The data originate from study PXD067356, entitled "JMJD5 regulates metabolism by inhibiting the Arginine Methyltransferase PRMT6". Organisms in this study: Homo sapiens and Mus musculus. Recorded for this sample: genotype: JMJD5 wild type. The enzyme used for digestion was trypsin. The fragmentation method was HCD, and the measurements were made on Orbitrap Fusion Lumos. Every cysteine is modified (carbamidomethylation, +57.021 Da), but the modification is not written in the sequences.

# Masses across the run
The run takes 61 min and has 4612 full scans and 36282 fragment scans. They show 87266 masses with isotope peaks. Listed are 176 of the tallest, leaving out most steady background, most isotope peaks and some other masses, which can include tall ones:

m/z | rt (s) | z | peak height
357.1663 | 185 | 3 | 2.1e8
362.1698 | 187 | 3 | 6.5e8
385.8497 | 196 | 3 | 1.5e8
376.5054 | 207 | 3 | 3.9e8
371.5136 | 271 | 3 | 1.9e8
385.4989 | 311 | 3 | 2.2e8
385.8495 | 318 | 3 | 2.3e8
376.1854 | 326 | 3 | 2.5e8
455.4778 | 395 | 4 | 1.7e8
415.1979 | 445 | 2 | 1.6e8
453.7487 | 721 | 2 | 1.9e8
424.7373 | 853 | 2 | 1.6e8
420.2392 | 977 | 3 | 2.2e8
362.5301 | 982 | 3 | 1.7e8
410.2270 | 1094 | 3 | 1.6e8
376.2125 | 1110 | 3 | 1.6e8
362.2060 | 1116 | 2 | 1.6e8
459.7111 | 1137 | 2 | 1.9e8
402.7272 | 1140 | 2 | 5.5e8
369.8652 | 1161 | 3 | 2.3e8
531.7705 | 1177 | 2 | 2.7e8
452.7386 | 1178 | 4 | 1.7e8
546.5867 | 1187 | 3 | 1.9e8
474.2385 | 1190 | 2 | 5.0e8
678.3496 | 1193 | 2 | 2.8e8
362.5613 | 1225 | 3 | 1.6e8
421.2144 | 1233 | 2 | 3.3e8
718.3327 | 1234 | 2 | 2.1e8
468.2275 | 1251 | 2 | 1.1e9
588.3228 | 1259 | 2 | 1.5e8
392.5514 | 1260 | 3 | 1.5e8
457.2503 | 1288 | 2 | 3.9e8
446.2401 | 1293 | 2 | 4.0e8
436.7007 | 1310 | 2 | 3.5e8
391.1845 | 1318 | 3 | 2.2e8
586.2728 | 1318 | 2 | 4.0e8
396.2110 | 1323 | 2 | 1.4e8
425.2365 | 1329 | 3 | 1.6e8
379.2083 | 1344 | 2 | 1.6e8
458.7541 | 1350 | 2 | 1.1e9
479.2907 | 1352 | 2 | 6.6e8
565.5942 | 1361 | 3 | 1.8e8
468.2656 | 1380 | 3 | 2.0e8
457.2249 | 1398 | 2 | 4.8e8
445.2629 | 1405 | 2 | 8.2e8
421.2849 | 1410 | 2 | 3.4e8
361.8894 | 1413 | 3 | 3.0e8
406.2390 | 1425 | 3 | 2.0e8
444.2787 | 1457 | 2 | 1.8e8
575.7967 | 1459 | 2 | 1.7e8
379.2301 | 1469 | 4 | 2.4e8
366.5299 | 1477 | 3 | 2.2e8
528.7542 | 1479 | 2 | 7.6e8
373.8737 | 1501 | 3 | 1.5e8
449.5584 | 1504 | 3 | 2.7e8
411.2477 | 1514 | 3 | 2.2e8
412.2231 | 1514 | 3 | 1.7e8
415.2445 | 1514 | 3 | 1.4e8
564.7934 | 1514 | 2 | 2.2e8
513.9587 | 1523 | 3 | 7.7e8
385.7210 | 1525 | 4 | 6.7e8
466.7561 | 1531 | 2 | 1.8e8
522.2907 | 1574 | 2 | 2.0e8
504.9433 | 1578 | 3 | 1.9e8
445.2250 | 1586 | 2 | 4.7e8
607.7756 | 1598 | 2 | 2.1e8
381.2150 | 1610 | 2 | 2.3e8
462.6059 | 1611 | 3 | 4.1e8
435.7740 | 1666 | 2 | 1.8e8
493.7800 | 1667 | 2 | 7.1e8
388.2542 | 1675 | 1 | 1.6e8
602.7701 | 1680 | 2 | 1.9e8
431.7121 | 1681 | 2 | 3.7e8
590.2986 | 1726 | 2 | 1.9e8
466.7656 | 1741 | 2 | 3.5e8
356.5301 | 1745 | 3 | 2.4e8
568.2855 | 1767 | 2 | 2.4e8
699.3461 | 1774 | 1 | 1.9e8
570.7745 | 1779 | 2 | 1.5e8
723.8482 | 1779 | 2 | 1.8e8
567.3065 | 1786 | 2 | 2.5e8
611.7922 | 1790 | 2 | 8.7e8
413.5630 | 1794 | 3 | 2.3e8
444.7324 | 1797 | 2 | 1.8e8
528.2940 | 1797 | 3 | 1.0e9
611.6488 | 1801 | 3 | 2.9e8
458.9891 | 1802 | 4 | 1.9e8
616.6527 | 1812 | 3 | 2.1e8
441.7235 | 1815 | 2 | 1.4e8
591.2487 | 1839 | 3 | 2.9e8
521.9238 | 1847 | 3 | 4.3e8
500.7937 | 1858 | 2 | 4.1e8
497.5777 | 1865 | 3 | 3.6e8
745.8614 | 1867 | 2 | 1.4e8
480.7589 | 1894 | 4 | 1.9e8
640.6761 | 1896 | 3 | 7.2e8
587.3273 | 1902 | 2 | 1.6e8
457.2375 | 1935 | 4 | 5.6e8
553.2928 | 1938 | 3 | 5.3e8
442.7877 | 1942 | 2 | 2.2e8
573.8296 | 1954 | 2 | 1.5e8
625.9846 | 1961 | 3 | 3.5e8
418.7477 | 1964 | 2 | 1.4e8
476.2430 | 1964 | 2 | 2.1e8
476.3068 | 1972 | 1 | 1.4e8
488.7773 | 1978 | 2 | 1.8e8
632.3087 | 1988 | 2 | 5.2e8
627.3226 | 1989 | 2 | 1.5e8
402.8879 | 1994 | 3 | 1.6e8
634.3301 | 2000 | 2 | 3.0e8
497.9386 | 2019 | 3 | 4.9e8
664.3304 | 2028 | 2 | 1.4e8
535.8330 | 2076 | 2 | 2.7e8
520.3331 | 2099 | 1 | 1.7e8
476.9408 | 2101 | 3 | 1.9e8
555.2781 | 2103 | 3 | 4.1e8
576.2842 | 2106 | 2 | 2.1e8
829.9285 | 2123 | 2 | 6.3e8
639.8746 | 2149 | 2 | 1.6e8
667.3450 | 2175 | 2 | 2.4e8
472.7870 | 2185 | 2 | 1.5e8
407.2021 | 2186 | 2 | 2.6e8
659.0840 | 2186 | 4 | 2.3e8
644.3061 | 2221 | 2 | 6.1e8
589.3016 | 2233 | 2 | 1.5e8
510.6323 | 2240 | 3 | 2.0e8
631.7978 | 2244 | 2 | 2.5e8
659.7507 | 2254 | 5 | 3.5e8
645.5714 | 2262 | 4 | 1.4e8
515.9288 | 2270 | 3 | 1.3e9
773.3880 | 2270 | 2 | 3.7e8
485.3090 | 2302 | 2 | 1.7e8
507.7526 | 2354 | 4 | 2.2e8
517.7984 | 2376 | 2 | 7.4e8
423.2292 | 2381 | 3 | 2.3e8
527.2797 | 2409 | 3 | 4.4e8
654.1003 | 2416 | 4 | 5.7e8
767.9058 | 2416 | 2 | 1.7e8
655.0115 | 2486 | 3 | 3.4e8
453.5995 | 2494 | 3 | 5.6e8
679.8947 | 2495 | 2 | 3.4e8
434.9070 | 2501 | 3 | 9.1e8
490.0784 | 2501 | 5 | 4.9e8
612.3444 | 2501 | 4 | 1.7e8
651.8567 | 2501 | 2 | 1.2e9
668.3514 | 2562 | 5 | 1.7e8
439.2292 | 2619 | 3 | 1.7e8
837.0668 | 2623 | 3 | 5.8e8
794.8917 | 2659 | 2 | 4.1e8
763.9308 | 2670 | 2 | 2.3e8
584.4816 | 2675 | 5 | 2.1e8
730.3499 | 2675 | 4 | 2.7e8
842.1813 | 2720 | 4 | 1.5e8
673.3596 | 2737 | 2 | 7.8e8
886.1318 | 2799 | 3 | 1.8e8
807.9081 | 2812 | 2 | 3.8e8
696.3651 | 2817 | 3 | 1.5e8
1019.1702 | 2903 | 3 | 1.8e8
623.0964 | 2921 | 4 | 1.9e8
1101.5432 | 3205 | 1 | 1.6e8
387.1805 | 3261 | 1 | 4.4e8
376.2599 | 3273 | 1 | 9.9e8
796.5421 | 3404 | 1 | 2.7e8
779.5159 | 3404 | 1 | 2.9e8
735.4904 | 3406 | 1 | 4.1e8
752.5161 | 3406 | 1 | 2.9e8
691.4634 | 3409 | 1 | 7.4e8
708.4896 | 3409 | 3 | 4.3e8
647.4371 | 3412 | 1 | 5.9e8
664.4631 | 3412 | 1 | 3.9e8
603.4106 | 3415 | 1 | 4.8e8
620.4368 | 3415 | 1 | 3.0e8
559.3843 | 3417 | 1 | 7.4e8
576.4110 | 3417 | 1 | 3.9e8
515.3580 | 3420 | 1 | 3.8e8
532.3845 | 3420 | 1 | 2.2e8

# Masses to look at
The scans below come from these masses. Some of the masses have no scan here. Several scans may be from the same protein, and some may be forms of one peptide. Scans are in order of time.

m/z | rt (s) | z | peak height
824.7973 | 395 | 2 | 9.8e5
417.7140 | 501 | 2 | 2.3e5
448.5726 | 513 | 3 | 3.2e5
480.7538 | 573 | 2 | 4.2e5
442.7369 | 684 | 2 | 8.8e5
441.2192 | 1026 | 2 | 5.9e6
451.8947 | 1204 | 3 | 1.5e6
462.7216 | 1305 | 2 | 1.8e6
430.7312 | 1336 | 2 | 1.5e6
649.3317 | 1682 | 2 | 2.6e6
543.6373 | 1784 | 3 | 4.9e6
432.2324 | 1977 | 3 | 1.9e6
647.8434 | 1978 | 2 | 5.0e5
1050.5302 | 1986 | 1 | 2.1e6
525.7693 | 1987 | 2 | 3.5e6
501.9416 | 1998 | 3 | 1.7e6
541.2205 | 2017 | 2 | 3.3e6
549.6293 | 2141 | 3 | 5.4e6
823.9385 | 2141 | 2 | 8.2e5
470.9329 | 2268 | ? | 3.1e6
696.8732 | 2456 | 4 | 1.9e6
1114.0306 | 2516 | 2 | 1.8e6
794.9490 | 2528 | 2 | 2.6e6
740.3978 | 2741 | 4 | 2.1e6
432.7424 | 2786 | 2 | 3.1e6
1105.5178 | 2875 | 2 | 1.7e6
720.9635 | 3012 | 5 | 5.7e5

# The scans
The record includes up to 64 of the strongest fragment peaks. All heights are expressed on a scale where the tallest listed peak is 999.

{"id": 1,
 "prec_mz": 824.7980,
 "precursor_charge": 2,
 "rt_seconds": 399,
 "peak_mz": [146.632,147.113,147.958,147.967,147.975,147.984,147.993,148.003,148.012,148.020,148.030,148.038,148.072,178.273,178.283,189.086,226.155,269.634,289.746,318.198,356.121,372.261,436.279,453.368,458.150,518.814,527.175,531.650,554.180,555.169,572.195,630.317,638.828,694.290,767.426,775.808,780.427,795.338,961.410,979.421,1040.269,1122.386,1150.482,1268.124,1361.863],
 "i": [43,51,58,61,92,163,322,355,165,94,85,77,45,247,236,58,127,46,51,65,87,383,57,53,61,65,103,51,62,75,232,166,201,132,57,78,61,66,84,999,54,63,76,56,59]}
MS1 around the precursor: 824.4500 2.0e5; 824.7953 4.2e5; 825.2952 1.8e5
Rank 1: unidentified

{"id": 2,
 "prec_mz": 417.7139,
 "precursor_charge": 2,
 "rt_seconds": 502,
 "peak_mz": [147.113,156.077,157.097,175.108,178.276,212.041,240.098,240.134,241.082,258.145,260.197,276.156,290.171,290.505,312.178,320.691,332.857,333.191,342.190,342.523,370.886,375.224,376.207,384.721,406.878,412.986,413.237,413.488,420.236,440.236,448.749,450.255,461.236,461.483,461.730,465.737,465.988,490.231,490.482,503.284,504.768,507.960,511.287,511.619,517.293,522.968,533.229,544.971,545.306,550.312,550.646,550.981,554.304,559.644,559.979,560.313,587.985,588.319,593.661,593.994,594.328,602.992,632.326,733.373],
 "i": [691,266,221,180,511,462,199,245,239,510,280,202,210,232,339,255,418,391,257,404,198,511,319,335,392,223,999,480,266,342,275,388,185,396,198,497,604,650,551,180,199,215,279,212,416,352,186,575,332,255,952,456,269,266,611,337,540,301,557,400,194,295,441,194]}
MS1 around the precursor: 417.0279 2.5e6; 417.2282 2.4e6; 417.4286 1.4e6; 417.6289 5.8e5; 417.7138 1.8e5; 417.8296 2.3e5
Rank 1: TTEQDLK
Estimated confidence: strong
Protein: TAR DNA-binding protein 43 (TARDBP, Q13148)
Identified fragments: 147.113 y1, 260.197 y2, 375.224 y3, 503.284 y4, 632.326 y5, 733.373 y6, 175.108 a2

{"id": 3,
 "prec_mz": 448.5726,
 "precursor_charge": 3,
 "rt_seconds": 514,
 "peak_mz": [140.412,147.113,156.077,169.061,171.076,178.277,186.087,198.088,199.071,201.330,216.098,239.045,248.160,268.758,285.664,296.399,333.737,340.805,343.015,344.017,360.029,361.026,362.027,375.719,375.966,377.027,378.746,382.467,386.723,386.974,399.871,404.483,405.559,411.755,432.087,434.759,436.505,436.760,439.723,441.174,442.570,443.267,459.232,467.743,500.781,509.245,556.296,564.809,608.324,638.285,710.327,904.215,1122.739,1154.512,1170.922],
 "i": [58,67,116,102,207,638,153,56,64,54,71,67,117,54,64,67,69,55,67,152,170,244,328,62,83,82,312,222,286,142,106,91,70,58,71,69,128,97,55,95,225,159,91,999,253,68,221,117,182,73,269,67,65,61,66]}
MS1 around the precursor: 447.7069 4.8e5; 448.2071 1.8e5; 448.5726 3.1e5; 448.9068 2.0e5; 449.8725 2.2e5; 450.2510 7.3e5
Rank 1: QSQDEPLRSRK
Estimated confidence: very strong
Protein: TAR DNA-binding protein 43 (TARDBP, Q13148)
Identified fragments: 147.113 y1, 378.746 y6++, 443.267 y7++, 500.781 y8++, 564.809 y9++, 608.324 y10++, 216.098 b2, 434.759 y7-NH3++, 556.296 y9-NH3++, 198.088 b2-H2O, 199.071 b2-NH3, 441.174 b4-H2O, 442.570 precursor-H2O+++

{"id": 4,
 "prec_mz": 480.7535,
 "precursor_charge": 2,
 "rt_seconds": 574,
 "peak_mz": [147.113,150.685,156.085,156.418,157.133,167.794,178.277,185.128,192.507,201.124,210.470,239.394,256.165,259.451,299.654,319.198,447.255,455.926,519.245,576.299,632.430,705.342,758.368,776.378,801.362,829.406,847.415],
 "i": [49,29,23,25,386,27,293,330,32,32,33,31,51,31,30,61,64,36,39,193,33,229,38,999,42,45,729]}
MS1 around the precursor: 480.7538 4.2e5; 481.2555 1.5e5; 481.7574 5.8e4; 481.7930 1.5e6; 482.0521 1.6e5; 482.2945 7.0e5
Rank 1: IAAEEQTAK
Estimated confidence: very strong
Protein: PRKR-interacting protein 1 (PRKRIP1, Q9H875)
Identified fragments: 147.113 y1, 319.198 y3, 447.255 y4, 576.299 y5, 705.342 y6, 776.378 y7, 847.415 y8, 185.128 b2, 256.165 b3, 201.124 y2-NH3, 758.368 y7-H2O, 829.406 y8-H2O, 157.133 a2

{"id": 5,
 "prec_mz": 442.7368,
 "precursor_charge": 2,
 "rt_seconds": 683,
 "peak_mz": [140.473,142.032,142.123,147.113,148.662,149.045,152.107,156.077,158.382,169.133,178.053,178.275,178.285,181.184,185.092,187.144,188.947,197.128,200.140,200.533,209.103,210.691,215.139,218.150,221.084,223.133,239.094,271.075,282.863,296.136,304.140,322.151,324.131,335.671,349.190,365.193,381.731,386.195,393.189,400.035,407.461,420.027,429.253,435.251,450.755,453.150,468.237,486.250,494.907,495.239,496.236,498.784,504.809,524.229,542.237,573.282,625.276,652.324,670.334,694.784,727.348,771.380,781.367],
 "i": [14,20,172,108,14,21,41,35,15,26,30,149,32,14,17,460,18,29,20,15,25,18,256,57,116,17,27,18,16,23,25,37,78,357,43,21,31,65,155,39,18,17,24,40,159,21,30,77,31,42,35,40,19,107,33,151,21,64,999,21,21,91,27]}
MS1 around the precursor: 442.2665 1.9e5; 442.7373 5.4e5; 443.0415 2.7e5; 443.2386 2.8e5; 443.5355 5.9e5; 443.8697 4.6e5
Rank 1: ITPSHAMK
Estimated confidence: strong
Protein: U2 small nuclear ribonucleoprotein B'' (SNRPB2, P08579)
Identified fragments: 147.113 y1, 349.190 y3, 486.250 y4, 573.282 y5, 670.334 y6, 335.671 y6++, 771.380 y7, 386.195 y7++, 215.139 b2, 468.237 y4-H2O, 652.324 y6-H2O, 197.128 b2-H2O, 187.144 a2, 185.092 int PS, 209.103 int HA, 296.136 int SHA, 304.140 int PSH-H2O, 322.151 int PSH, 393.189 int PSHA, 524.229 int PSHAM

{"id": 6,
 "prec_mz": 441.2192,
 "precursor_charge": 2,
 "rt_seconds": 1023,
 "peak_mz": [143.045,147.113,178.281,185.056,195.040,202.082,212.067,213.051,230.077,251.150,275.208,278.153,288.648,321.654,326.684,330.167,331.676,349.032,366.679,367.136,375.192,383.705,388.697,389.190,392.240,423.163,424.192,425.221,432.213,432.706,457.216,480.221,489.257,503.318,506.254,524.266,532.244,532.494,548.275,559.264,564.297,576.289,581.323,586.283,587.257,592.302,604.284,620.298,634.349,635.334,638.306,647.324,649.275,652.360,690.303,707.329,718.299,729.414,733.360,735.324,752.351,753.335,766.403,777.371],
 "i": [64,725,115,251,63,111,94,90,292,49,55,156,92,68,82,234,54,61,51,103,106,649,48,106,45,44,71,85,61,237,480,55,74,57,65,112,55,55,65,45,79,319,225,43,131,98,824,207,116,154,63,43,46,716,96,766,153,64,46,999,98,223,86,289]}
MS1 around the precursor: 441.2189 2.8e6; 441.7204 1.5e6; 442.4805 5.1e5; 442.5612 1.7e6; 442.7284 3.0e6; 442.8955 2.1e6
Rank 1: DNARFMK
Estimated confidence: very strong
Protein: Protein transport protein Sec23B (SEC23B, Q15437)
Identified fragments: 147.113 y1, 278.153 y2, 425.221 y3, 581.323 y4, 652.360 y5, 326.684 y5++, 766.403 y6, 383.705 y6++, 230.077 b2, 457.216 b4, 604.284 b5, 735.324 b6, 564.297 y4-NH3, 635.334 y5-NH3, 375.192 y6-NH3++, 212.067 b2-H2O, 213.051 b2-NH3, 587.257 b5-NH3, 718.299 b6-NH3, 202.082 a2, 576.289 a5, 707.329 a6, 432.213 precursor-H2O++, 432.706 precursor-NH3++, 489.257 int NARF, 506.254 int ARFM

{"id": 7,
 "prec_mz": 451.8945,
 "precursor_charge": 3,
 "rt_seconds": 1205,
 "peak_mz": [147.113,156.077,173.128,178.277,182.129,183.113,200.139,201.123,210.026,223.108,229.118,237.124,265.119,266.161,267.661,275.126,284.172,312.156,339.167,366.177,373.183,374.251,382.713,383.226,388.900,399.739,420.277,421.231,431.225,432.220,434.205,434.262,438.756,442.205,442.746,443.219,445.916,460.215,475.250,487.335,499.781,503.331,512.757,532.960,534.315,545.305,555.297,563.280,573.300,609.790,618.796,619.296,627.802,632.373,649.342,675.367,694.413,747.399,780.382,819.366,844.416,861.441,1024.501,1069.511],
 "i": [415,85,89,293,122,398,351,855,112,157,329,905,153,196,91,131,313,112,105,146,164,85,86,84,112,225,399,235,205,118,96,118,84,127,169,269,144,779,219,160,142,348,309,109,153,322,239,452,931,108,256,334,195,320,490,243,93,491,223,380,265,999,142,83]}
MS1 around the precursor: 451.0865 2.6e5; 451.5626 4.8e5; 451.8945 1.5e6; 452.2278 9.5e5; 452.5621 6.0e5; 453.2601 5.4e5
Rank 1: VETYNDESRIK
Estimated confidence: very strong
Protein: Replication protein A 70 kDa DNA-binding subunit (RPA1, P27694)
Identified fragments: 147.113 y1, 503.331 y4, 632.373 y5, 747.399 y6, 861.441 y7, 431.225 y7++, 1024.501 y8, 512.757 y8++, 563.280 y9++, 627.802 y10++, 229.118 b2, 200.139 y3-NH3++, 844.416 y7-NH3, 618.796 y10-H2O++, 312.156 b3-H2O, 201.123 a2, 373.183 int ESR, 619.296 y10-H2O++ isotope

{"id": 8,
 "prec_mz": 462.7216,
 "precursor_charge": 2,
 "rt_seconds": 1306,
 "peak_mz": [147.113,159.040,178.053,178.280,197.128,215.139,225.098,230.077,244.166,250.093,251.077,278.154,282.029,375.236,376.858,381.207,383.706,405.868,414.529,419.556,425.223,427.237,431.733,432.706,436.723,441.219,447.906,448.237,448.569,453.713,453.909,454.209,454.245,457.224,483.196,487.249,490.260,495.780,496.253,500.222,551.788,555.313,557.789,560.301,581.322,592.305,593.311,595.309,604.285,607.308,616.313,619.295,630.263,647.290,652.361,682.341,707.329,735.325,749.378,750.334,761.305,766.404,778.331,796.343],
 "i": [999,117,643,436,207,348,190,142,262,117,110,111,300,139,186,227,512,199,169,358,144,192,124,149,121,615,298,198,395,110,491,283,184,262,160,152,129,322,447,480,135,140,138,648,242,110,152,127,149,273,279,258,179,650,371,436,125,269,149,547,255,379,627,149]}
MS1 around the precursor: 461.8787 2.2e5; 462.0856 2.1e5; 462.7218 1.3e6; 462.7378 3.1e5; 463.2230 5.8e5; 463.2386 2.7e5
Relative to scan 6, the neutral mass is about 43.00 Da heavier. Recurring here: that scan's y1, y2, y3, y4, y5, y6 and y6++. Moved by the same mass: that scan's b4 to 500.222, b5 to 647.290, b6 to 778.331.
Rank 1: [Carbamyl]-DNARFMK
Estimated confidence: strong
Protein: Protein transport protein Sec23B (SEC23B, Q15437)
Identified fragments: 147.113 y1, 278.154 y2, 425.223 y3, 581.322 y4, 652.361 y5, 766.404 y6, 383.706 y6++, 159.040 b1, 500.222 b4, 647.290 b5, 778.331 b6, 749.378 y6-NH3, 483.196 b4-NH3, 630.263 b5-NH3, 761.305 b6-NH3, 619.295 a5, 750.334 a6, 453.713 precursor-H2O++, 454.209 precursor-NH3++

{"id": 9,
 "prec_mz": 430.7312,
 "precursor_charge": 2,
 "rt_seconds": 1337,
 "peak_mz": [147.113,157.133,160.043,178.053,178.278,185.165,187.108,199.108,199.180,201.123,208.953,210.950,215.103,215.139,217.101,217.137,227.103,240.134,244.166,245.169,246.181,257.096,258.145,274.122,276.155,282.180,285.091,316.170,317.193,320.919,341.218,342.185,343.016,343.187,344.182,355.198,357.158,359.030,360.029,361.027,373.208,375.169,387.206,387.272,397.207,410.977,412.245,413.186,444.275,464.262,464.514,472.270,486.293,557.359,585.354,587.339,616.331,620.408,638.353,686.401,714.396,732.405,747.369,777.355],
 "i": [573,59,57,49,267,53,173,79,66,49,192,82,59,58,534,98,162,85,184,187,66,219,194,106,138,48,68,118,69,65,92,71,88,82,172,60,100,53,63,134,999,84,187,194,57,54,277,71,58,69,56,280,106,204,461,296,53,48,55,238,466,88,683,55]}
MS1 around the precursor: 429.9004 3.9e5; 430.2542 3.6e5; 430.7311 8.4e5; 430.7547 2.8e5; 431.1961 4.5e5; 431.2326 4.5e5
Rank 1: ICTLPEK
Estimated confidence: very strong
Protein: Albumin (Alb, P07724, Mus musculus) (or a close relative)
Identified fragments: 147.113 y1, 276.155 y2, 373.208 y3, 486.293 y4, 587.339 y5, 747.369 y6, 274.122 b2, 375.169 b3, 258.145 y2-H2O, 355.198 y3-H2O, 357.158 b3-H2O

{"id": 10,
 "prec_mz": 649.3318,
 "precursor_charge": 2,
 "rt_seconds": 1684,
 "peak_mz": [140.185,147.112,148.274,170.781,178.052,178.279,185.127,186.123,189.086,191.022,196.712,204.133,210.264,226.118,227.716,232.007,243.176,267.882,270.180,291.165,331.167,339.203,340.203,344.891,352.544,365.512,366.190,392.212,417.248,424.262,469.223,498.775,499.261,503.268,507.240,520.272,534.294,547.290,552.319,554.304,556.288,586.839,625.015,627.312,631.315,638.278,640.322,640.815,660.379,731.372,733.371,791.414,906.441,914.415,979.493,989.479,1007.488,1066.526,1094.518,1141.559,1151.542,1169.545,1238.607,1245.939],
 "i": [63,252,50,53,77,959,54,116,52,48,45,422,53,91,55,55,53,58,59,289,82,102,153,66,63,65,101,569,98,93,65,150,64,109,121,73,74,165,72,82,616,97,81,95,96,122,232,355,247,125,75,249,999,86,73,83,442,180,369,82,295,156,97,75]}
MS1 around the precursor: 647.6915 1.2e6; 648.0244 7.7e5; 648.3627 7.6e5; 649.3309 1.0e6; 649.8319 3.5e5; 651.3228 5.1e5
Rank 1: RNIYLMDTSGK
Estimated confidence: very strong
Protein: Replication protein A 70 kDa DNA-binding subunit (RPA1, P27694)
Identified fragments: 147.112 y1, 204.133 y2, 291.165 y3, 392.212 y4, 507.240 y5, 638.278 y6, 914.415 y8, 1141.559 y10, 547.290 b4, 660.379 b5, 791.414 b6, 906.441 b7, 1007.488 b8, 1094.518 b9, 1151.542 b10, 186.123 y2-H2O, 989.479 b8-H2O, 979.493 a8, 1066.526 a9, 640.322 precursor-H2O++, 640.815 precursor-NH3++, 189.086 int TS

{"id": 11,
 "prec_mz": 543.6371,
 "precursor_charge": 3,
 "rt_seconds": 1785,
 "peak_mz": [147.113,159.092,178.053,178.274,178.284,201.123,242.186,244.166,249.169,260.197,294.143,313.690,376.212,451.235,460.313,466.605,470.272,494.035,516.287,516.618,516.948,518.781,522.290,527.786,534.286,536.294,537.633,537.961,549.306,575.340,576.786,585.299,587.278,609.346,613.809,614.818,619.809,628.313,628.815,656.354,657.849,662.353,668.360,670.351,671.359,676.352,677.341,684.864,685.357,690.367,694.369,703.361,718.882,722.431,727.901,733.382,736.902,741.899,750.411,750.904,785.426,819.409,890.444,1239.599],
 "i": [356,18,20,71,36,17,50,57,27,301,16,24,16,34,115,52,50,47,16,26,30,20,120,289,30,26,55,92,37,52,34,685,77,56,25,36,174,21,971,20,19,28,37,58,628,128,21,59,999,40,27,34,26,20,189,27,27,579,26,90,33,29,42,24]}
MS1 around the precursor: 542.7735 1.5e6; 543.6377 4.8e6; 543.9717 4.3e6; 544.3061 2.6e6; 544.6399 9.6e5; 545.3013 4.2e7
Rank 1: RIARELAEDDSILK
Estimated confidence: very strong
Protein: ATP synthase F(0) complex subunit e, mitochondrial (ATP5ME, P56385)
Identified fragments: 147.113 y1, 260.197 y2, 460.313 y4, 575.340 y5, 690.367 y6, 819.409 y7, 890.444 y8, 736.902 y13++, 249.169 b4++, 313.690 b5++, 470.272 b8++, 527.786 b9++, 585.299 b10++, 628.815 b11++, 685.357 b12++, 741.899 b13++, 242.186 y2-H2O, 671.359 y12-H2O++, 727.901 y13-H2O++, 609.346 b5-NH3, 722.431 b6-NH3, 518.781 b9-H2O++, 576.786 b10-NH3++, 1239.599 b11-NH3, 619.809 b11-H2O++, 676.352 b12-H2O++, 733.382 b13-NH3++, 537.633 precursor-H2O+++, 537.961 precursor-NH3+++, 201.123 int SI

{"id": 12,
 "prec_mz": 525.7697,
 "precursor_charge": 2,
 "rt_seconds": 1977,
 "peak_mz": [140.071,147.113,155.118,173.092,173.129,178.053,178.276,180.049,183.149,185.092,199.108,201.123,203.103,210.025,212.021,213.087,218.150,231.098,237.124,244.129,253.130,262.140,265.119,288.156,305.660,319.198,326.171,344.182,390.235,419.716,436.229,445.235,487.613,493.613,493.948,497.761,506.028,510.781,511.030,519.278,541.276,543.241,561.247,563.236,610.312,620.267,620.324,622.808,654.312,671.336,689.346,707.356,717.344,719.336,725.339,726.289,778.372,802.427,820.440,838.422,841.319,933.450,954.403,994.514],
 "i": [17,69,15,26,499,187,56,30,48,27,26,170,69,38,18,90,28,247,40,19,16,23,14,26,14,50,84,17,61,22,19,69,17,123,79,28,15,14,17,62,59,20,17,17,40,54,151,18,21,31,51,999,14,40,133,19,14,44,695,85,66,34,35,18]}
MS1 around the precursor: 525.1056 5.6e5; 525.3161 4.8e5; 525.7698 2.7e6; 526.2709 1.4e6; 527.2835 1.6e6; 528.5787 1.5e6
Rank 1: TEISEKESK
Estimated confidence: strong
Protein: Triadin (TRDN, Q13061)
Identified fragments: 147.113 y1, 620.324 y5, 707.356 y6, 820.440 y7, 231.098 b2, 344.182 b3, 689.346 y6-H2O, 802.427 y7-H2O, 213.087 b2-H2O, 326.171 b3-H2O, 203.103 a2, 173.129 int IS-CO, 201.123 int IS

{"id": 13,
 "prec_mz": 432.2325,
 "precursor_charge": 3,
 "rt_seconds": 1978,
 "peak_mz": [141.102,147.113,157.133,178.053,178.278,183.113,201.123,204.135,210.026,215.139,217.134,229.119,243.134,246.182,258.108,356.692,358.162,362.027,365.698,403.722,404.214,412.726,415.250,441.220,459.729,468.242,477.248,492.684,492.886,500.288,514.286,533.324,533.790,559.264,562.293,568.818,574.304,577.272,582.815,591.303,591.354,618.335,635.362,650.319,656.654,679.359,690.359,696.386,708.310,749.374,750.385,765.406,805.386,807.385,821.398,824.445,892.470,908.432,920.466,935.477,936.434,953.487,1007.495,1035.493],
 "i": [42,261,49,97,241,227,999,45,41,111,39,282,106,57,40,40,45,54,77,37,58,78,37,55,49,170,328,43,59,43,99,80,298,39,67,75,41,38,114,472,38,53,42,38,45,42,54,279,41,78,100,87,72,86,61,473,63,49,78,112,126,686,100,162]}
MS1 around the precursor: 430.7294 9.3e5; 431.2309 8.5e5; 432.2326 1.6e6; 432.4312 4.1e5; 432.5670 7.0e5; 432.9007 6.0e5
Rank 1: LDIEQYRMVK
Estimated confidence: very strong
Protein: Glycerol-3-phosphate dehydrogenase, mitochondrial (GPD2, P43304)
Identified fragments: 147.113 y1, 246.182 y2, 533.324 y4, 696.386 y5, 824.445 y6, 412.726 y6++, 953.487 y7, 477.248 y7++, 533.790 y8++, 591.303 y9++, 229.119 b2, 679.359 y5-NH3, 404.214 y6-NH3++, 935.477 y7-H2O, 468.242 y7-H2O++, 201.123 a2, 215.139 int IE-CO, 243.134 int IE, 258.108 int EQ, 358.162 int DIE, 577.272 int EQYR

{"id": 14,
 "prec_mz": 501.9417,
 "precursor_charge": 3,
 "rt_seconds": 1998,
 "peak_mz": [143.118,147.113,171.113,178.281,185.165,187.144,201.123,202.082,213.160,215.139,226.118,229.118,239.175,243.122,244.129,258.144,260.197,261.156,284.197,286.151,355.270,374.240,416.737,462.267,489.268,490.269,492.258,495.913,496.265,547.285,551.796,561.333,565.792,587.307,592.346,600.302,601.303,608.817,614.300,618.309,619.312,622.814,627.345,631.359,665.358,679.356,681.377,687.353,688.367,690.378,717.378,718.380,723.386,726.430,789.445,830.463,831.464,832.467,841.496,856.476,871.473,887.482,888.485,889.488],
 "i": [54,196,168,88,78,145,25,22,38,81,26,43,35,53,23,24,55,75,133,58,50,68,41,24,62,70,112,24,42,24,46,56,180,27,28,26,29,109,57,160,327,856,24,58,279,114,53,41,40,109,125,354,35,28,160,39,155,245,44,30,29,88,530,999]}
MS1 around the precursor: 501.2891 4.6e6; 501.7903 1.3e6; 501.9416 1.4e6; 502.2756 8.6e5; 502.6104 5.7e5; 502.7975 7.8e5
Rank 1: REERPLMAFNIK
Estimated confidence: very strong
Protein: Protein FAM171A1 (FAM171A1, Q5VUB5)
Identified fragments: 147.113 y1, 260.197 y2, 374.240 y3, 261.156 y4++, 592.346 y5, 723.386 y6, 286.151 b2, 492.258 b8++, 565.792 b9++, 622.814 b10++, 679.356 b11++, 665.358 y11-H2O++, 614.300 b10-NH3++, 496.265 precursor-NH3+++
Likely interfering peptide: IGLVEDLNK, 2+, precursor 500.79. Ions: 171.113 b2, 284.197 b3, 489.268 y4, 618.309 y5, 717.378 y6, 830.463 y7, 887.482 y8

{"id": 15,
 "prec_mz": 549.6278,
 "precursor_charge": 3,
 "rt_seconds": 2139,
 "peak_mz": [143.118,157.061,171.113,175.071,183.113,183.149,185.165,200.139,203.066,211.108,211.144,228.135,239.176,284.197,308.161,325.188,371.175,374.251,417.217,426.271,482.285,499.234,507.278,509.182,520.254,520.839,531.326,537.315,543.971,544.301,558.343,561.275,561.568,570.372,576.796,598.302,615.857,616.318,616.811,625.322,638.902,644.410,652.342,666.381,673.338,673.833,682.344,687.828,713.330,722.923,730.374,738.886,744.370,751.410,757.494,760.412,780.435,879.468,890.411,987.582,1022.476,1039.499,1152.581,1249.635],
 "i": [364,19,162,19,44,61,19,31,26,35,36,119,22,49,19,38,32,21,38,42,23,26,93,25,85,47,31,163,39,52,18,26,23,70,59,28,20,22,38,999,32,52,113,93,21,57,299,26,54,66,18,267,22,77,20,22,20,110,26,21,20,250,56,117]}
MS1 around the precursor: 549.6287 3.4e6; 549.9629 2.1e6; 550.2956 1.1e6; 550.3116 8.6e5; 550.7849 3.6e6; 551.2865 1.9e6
Rank 1: AVLNPLCQVDYRAK
Estimated confidence: very strong
Protein: Protein transport protein Sec23B (SEC23B, Q15437) (or a close relative)
Identified fragments: 374.251 y3, 537.315 y4, 652.342 y5, 751.410 y6, 879.468 y7, 1039.499 y8, 520.254 y8++, 1152.581 y9, 576.796 y9++, 1249.635 y10, 625.322 y10++, 682.344 y11++, 738.886 y12++, 171.113 b2, 284.197 b3, 200.139 y2-H2O, 1022.476 y8-NH3, 616.318 y10-H2O++, 616.811 y10-NH3++, 673.338 y11-H2O++, 673.833 y11-NH3++, 730.374 y12-NH3++, 143.118 a2, 183.149 int PL-CO, 211.144 int PL, 228.135 int LN, 325.188 int LNP, 371.175 int PLC, 499.234 int PLCQ, 598.302 int PLCQV, 713.330 int PLCQVD

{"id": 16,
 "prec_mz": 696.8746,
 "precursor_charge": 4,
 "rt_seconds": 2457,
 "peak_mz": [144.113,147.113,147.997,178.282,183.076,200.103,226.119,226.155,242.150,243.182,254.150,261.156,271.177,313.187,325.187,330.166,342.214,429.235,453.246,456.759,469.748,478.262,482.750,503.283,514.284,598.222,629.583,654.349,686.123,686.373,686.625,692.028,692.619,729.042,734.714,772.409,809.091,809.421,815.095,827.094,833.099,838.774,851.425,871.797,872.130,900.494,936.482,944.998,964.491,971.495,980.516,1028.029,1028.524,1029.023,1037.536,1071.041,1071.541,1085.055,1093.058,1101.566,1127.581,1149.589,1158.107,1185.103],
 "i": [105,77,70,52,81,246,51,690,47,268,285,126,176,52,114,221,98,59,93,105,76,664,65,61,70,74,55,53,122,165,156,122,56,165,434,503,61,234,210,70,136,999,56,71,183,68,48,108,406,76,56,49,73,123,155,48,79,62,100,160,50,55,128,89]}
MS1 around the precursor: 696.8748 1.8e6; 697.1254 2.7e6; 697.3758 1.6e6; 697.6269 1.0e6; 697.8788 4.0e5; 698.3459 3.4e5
Rank 1: unidentified

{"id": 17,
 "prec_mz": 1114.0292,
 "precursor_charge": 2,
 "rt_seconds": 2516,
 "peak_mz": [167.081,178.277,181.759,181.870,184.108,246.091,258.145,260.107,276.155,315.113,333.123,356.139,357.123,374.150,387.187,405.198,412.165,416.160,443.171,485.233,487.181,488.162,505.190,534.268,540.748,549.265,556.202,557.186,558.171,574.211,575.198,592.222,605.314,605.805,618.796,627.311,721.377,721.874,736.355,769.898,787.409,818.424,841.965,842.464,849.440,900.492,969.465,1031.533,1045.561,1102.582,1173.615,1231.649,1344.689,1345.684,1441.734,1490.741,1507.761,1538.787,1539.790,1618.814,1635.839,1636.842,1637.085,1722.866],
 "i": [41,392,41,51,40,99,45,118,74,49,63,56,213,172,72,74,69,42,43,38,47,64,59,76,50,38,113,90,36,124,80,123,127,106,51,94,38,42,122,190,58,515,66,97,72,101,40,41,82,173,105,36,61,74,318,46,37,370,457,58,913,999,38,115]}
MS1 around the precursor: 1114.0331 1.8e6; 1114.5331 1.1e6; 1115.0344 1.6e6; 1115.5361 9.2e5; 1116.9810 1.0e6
Rank 1: QMNMSPPPGNAGPVIMSIEEK
Estimated confidence: weak
Next best: QMNMSPPPGNAGPVIMSLEEK, weak
Protein: Polyadenylate-binding protein 2 (PABPN1, Q86U42) (or a close relative)
Identified fragments for the first candidate: 276.155 y2, 405.198 y3, 605.314 y5, 736.355 y6, 849.440 y7, 1045.561 y9, 1102.582 y10, 1173.615 y11, 1344.689 y13, 1441.734 y14, 721.377 y14++, 1538.787 y15, 769.898 y15++, 1635.839 y16, 818.424 y16++, 1722.866 y17, 260.107 b2, 374.150 b3, 505.190 b4, 592.222 b5, 258.145 y2-H2O, 387.187 y3-H2O, 1618.814 y16-NH3, 356.139 b3-H2O, 357.123 b3-NH3, 487.181 b4-H2O, 488.162 b4-NH3, 574.211 b5-H2O, 575.198 b5-NH3, 246.091 int MN, 315.113 int NMS-H2O, 333.123 int NMS, 534.268 int PPPGNA, 721.874 y14++ isotope, 1345.684 y13 isotope, 1539.790 y15 isotope, 1636.842 y16 isotope

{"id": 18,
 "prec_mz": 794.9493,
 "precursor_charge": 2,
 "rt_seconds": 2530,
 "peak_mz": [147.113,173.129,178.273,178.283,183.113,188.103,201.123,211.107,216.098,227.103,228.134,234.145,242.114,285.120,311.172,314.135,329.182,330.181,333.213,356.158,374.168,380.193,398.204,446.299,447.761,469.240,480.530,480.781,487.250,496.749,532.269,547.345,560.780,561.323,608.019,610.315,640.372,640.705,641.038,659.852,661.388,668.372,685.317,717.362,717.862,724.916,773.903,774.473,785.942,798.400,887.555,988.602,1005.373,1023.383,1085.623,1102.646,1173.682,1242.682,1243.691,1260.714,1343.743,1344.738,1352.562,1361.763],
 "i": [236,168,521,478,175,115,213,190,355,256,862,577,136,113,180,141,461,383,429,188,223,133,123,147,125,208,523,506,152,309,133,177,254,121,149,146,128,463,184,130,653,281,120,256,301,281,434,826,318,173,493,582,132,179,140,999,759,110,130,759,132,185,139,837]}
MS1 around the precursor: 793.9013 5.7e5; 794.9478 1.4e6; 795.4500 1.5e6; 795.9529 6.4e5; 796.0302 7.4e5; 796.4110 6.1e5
Rank 1: no confident match

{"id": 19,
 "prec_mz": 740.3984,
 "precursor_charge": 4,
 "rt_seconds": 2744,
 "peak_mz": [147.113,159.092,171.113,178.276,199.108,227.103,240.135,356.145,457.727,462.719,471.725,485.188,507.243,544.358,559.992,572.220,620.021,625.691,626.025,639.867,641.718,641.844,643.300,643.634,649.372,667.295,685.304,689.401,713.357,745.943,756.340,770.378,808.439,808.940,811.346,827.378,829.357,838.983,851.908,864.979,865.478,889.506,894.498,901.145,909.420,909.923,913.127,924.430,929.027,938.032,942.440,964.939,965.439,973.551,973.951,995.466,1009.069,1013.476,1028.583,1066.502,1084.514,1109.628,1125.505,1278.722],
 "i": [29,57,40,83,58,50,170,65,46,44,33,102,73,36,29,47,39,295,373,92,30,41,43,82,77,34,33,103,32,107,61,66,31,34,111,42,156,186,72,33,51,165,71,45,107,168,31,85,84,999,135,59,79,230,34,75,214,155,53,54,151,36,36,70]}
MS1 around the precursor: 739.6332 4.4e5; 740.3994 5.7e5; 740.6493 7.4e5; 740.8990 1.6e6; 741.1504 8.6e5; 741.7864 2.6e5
Rank 1: EKPEEESLAAPTWLVHLQQVERQIK
Estimated confidence: very strong
Protein: Protein transport protein Sec16A (SEC16A, O15027)
Identified fragments: 147.113 y1, 544.358 y4, 1028.583 y8, 1278.722 y10, 639.867 y10++, 689.401 y11++, 745.943 y12++, 838.983 y13++, 889.506 y14++, 938.032 y15++, 625.691 y15+++, 973.551 y16++, 649.372 y16+++, 1009.069 y17++, 901.145 y23+++, 829.357 b7, 942.440 b8, 471.725 b8++, 1013.476 b9, 507.243 b9++, 1084.514 b10, 929.027 y15-H2O++, 240.135 b2-H2O, 811.346 b7-H2O, 924.430 b8-H2O, 462.719 b8-H2O++, 995.466 b9-H2O, 1066.502 b10-H2O, 171.113 int PT-CO, 199.108 int PT, 227.103 int PE, 356.145 int PEE, 485.188 int PEEE, 572.220 int PEEES, 685.304 int PEEESL, 159.092 imm W, 626.025 y15+++ isotope

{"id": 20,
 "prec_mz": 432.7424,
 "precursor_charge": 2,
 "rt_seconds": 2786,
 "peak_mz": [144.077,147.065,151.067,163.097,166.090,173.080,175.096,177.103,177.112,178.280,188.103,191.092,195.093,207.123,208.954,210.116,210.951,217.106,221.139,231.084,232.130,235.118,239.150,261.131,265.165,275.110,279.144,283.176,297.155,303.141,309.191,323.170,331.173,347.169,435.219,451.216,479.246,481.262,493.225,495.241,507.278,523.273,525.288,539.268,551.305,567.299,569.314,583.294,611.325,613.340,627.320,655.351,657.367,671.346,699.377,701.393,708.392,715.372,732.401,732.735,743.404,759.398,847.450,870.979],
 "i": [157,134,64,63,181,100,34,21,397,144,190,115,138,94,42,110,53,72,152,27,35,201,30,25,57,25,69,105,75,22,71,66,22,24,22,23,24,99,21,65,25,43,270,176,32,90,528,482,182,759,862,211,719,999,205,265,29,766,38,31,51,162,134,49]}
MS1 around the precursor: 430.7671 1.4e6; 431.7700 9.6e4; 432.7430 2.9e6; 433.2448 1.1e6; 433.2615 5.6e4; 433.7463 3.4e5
Rank 1: no reliable match

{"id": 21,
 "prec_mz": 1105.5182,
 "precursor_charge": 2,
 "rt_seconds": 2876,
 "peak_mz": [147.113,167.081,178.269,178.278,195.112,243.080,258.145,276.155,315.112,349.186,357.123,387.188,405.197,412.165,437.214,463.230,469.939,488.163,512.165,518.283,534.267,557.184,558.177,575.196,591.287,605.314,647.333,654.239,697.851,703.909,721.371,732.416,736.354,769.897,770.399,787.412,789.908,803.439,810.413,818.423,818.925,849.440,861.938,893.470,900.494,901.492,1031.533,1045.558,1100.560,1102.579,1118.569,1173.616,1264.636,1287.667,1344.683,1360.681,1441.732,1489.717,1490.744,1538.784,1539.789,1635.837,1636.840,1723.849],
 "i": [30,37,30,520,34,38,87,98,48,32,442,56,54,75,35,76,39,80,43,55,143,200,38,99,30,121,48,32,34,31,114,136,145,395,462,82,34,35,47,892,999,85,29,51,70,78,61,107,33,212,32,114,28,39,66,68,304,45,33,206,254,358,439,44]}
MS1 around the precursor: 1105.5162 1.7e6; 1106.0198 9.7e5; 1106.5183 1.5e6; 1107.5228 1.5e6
Rank 1: [Gln->pyro-Glu]-QMNMSPPPGNAGPVIMSIEEK
Estimated confidence: weak
Next best: [Gln->pyro-Glu]-QMNMSPPPGNAGPVIMSLEEK, weak
Protein: Polyadenylate-binding protein 2 (PABPN1, Q86U42) (or a close relative)
Identified fragments for the first candidate: 147.113 y1, 276.155 y2, 405.197 y3, 518.283 y4, 605.314 y5, 736.354 y6, 849.440 y7, 1045.558 y9, 1102.579 y10, 1173.616 y11, 1287.667 y12, 1344.683 y13, 1441.732 y14, 721.371 y14++, 1538.784 y15, 769.897 y15++, 1635.837 y16, 818.423 y16++, 861.938 y17++, 243.080 b2, 357.123 b3, 488.163 b4, 575.196 b5, 258.145 y2-H2O, 387.188 y3-H2O, 557.184 b5-H2O, 654.239 b6-H2O, 195.112 int PP, 349.186 int PPPG, 437.214 int PPGNA, 463.230 int PPPGN, 534.267 int PPPGNA, 770.399 y15++ isotope, 818.925 y16++ isotope, 1539.789 y15 isotope, 1636.840 y16 isotope

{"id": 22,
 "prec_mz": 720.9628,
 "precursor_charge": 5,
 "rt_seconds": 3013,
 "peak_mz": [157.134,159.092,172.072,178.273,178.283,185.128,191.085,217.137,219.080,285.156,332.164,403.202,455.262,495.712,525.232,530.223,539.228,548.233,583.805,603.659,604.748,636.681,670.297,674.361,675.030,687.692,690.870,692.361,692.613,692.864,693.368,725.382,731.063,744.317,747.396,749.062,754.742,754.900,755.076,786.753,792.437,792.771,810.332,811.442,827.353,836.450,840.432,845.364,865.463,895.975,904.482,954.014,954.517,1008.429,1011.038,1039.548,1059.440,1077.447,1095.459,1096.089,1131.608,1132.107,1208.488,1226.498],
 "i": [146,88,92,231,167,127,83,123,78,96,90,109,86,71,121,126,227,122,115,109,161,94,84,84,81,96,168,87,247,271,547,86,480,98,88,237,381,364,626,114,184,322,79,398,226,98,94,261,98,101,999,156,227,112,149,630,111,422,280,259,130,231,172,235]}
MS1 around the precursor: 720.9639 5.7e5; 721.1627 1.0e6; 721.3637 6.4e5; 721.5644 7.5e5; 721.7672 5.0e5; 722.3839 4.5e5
Rank 1: QPSTQSDTYSMLALGNVWLQTLHQPTRDREK
Estimated confidence: strong
Protein: RNA polymerase-associated protein CTR9 homolog (CTR9, Q6PD62)
Identified fragments: 583.805 y9++, 690.870 y11++, 754.900 y12++, 811.442 y13++, 904.482 y14++, 954.014 y15++, 1011.038 y16++, 674.361 y16+++, 1039.548 y17++, 693.368 y17+++, 1096.089 y18++, 731.063 y18+++, 1131.608 y19++, 754.742 y19+++, 792.437 y20+++, 744.317 b7, 845.364 b8, 1008.429 b9, 1095.459 b10, 1226.498 b11, 895.975 y14-NH3++, 525.232 b5-NH3, 827.353 b8-H2O, 1077.447 b10-H2O, 1208.488 b11-H2O, 285.156 a3, 157.134 int LA-CO, 172.072 int GN, 185.128 int LA, 191.085 int SM-CO, 219.080 int SM, 332.164 int SML, 403.202 int SMLA, 159.092 imm W, 755.076 y19+++ isotope, 792.771 y20+++ isotope, 954.517 y15++ isotope, 1132.107 y19++ isotope

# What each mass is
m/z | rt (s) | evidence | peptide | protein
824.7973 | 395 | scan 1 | unknown | -
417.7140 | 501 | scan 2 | TTEQDLK | TARDBP
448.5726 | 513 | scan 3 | QSQDEPLRSRK | TARDBP
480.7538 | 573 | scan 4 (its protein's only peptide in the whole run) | IAAEEQTAK | PRKRIP1 (rests on one peptide)
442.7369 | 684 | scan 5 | ITPSHAMK | SNRPB2
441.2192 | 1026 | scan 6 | DNARFMK | SEC23B
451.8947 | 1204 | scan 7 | VETYNDESRIK | RPA1
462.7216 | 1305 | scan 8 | [Carbamyl]-DNARFMK | SEC23B
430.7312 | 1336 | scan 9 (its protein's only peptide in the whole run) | ICTLPEK | Alb (or a close relative) (rests on one peptide)
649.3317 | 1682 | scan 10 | RNIYLMDTSGK | RPA1
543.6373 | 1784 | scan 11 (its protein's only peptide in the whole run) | RIARELAEDDSILK | ATP5ME (rests on one peptide)
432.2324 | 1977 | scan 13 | LDIEQYRMVK | GPD2
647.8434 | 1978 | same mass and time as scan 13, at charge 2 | LDIEQYRMVK | GPD2
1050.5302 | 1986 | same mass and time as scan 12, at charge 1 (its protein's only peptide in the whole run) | TEISEKESK | TRDN (rests on one peptide)
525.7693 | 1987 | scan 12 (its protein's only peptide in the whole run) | TEISEKESK | TRDN (rests on one peptide)
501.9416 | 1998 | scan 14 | REERPLMAFNIK | FAM171A1
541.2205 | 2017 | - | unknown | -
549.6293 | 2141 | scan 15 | AVLNPLCQVDYRAK | SEC23B (or a close relative)
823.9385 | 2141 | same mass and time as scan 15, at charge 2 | AVLNPLCQVDYRAK | SEC23B (or a close relative)
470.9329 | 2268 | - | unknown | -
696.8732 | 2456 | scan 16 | unknown | -
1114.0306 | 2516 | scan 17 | QMNMSPPPGNAGPVIMSIEEK (I or L uncertain) | PABPN1 (or a close relative)
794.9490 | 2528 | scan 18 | unknown | -
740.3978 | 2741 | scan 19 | EKPEEESLAAPTWLVHLQQVERQIK | SEC16A
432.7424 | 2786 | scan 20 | unknown | -
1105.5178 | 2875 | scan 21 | [Gln->pyro-Glu]-QMNMSPPPGNAGPVIMSIEEK (I or L uncertain) | PABPN1 (or a close relative)
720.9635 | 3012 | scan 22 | QPSTQSDTYSMLALGNVWLQTLHQPTRDREK | CTR9

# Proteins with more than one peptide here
- Scans 2 and 3: 2 peptides of TAR DNA-binding protein 43 (TARDBP, Q13148). These scans cover residues 115-121 and 182-192 of its 414 residues.
- Scans 6, 8 and 15: 2 peptides of Protein transport protein Sec23B (SEC23B, Q15437). These scans cover residues 68-81 and 321-327 of its 767 residues. 1 of the peptides could also come from a close relative.
- Scans 7 and 10: 2 peptides of Replication protein A 70 kDa DNA-binding subunit (RPA1, P27694). These scans cover residues 344-354 and 578-588 of its 616 residues.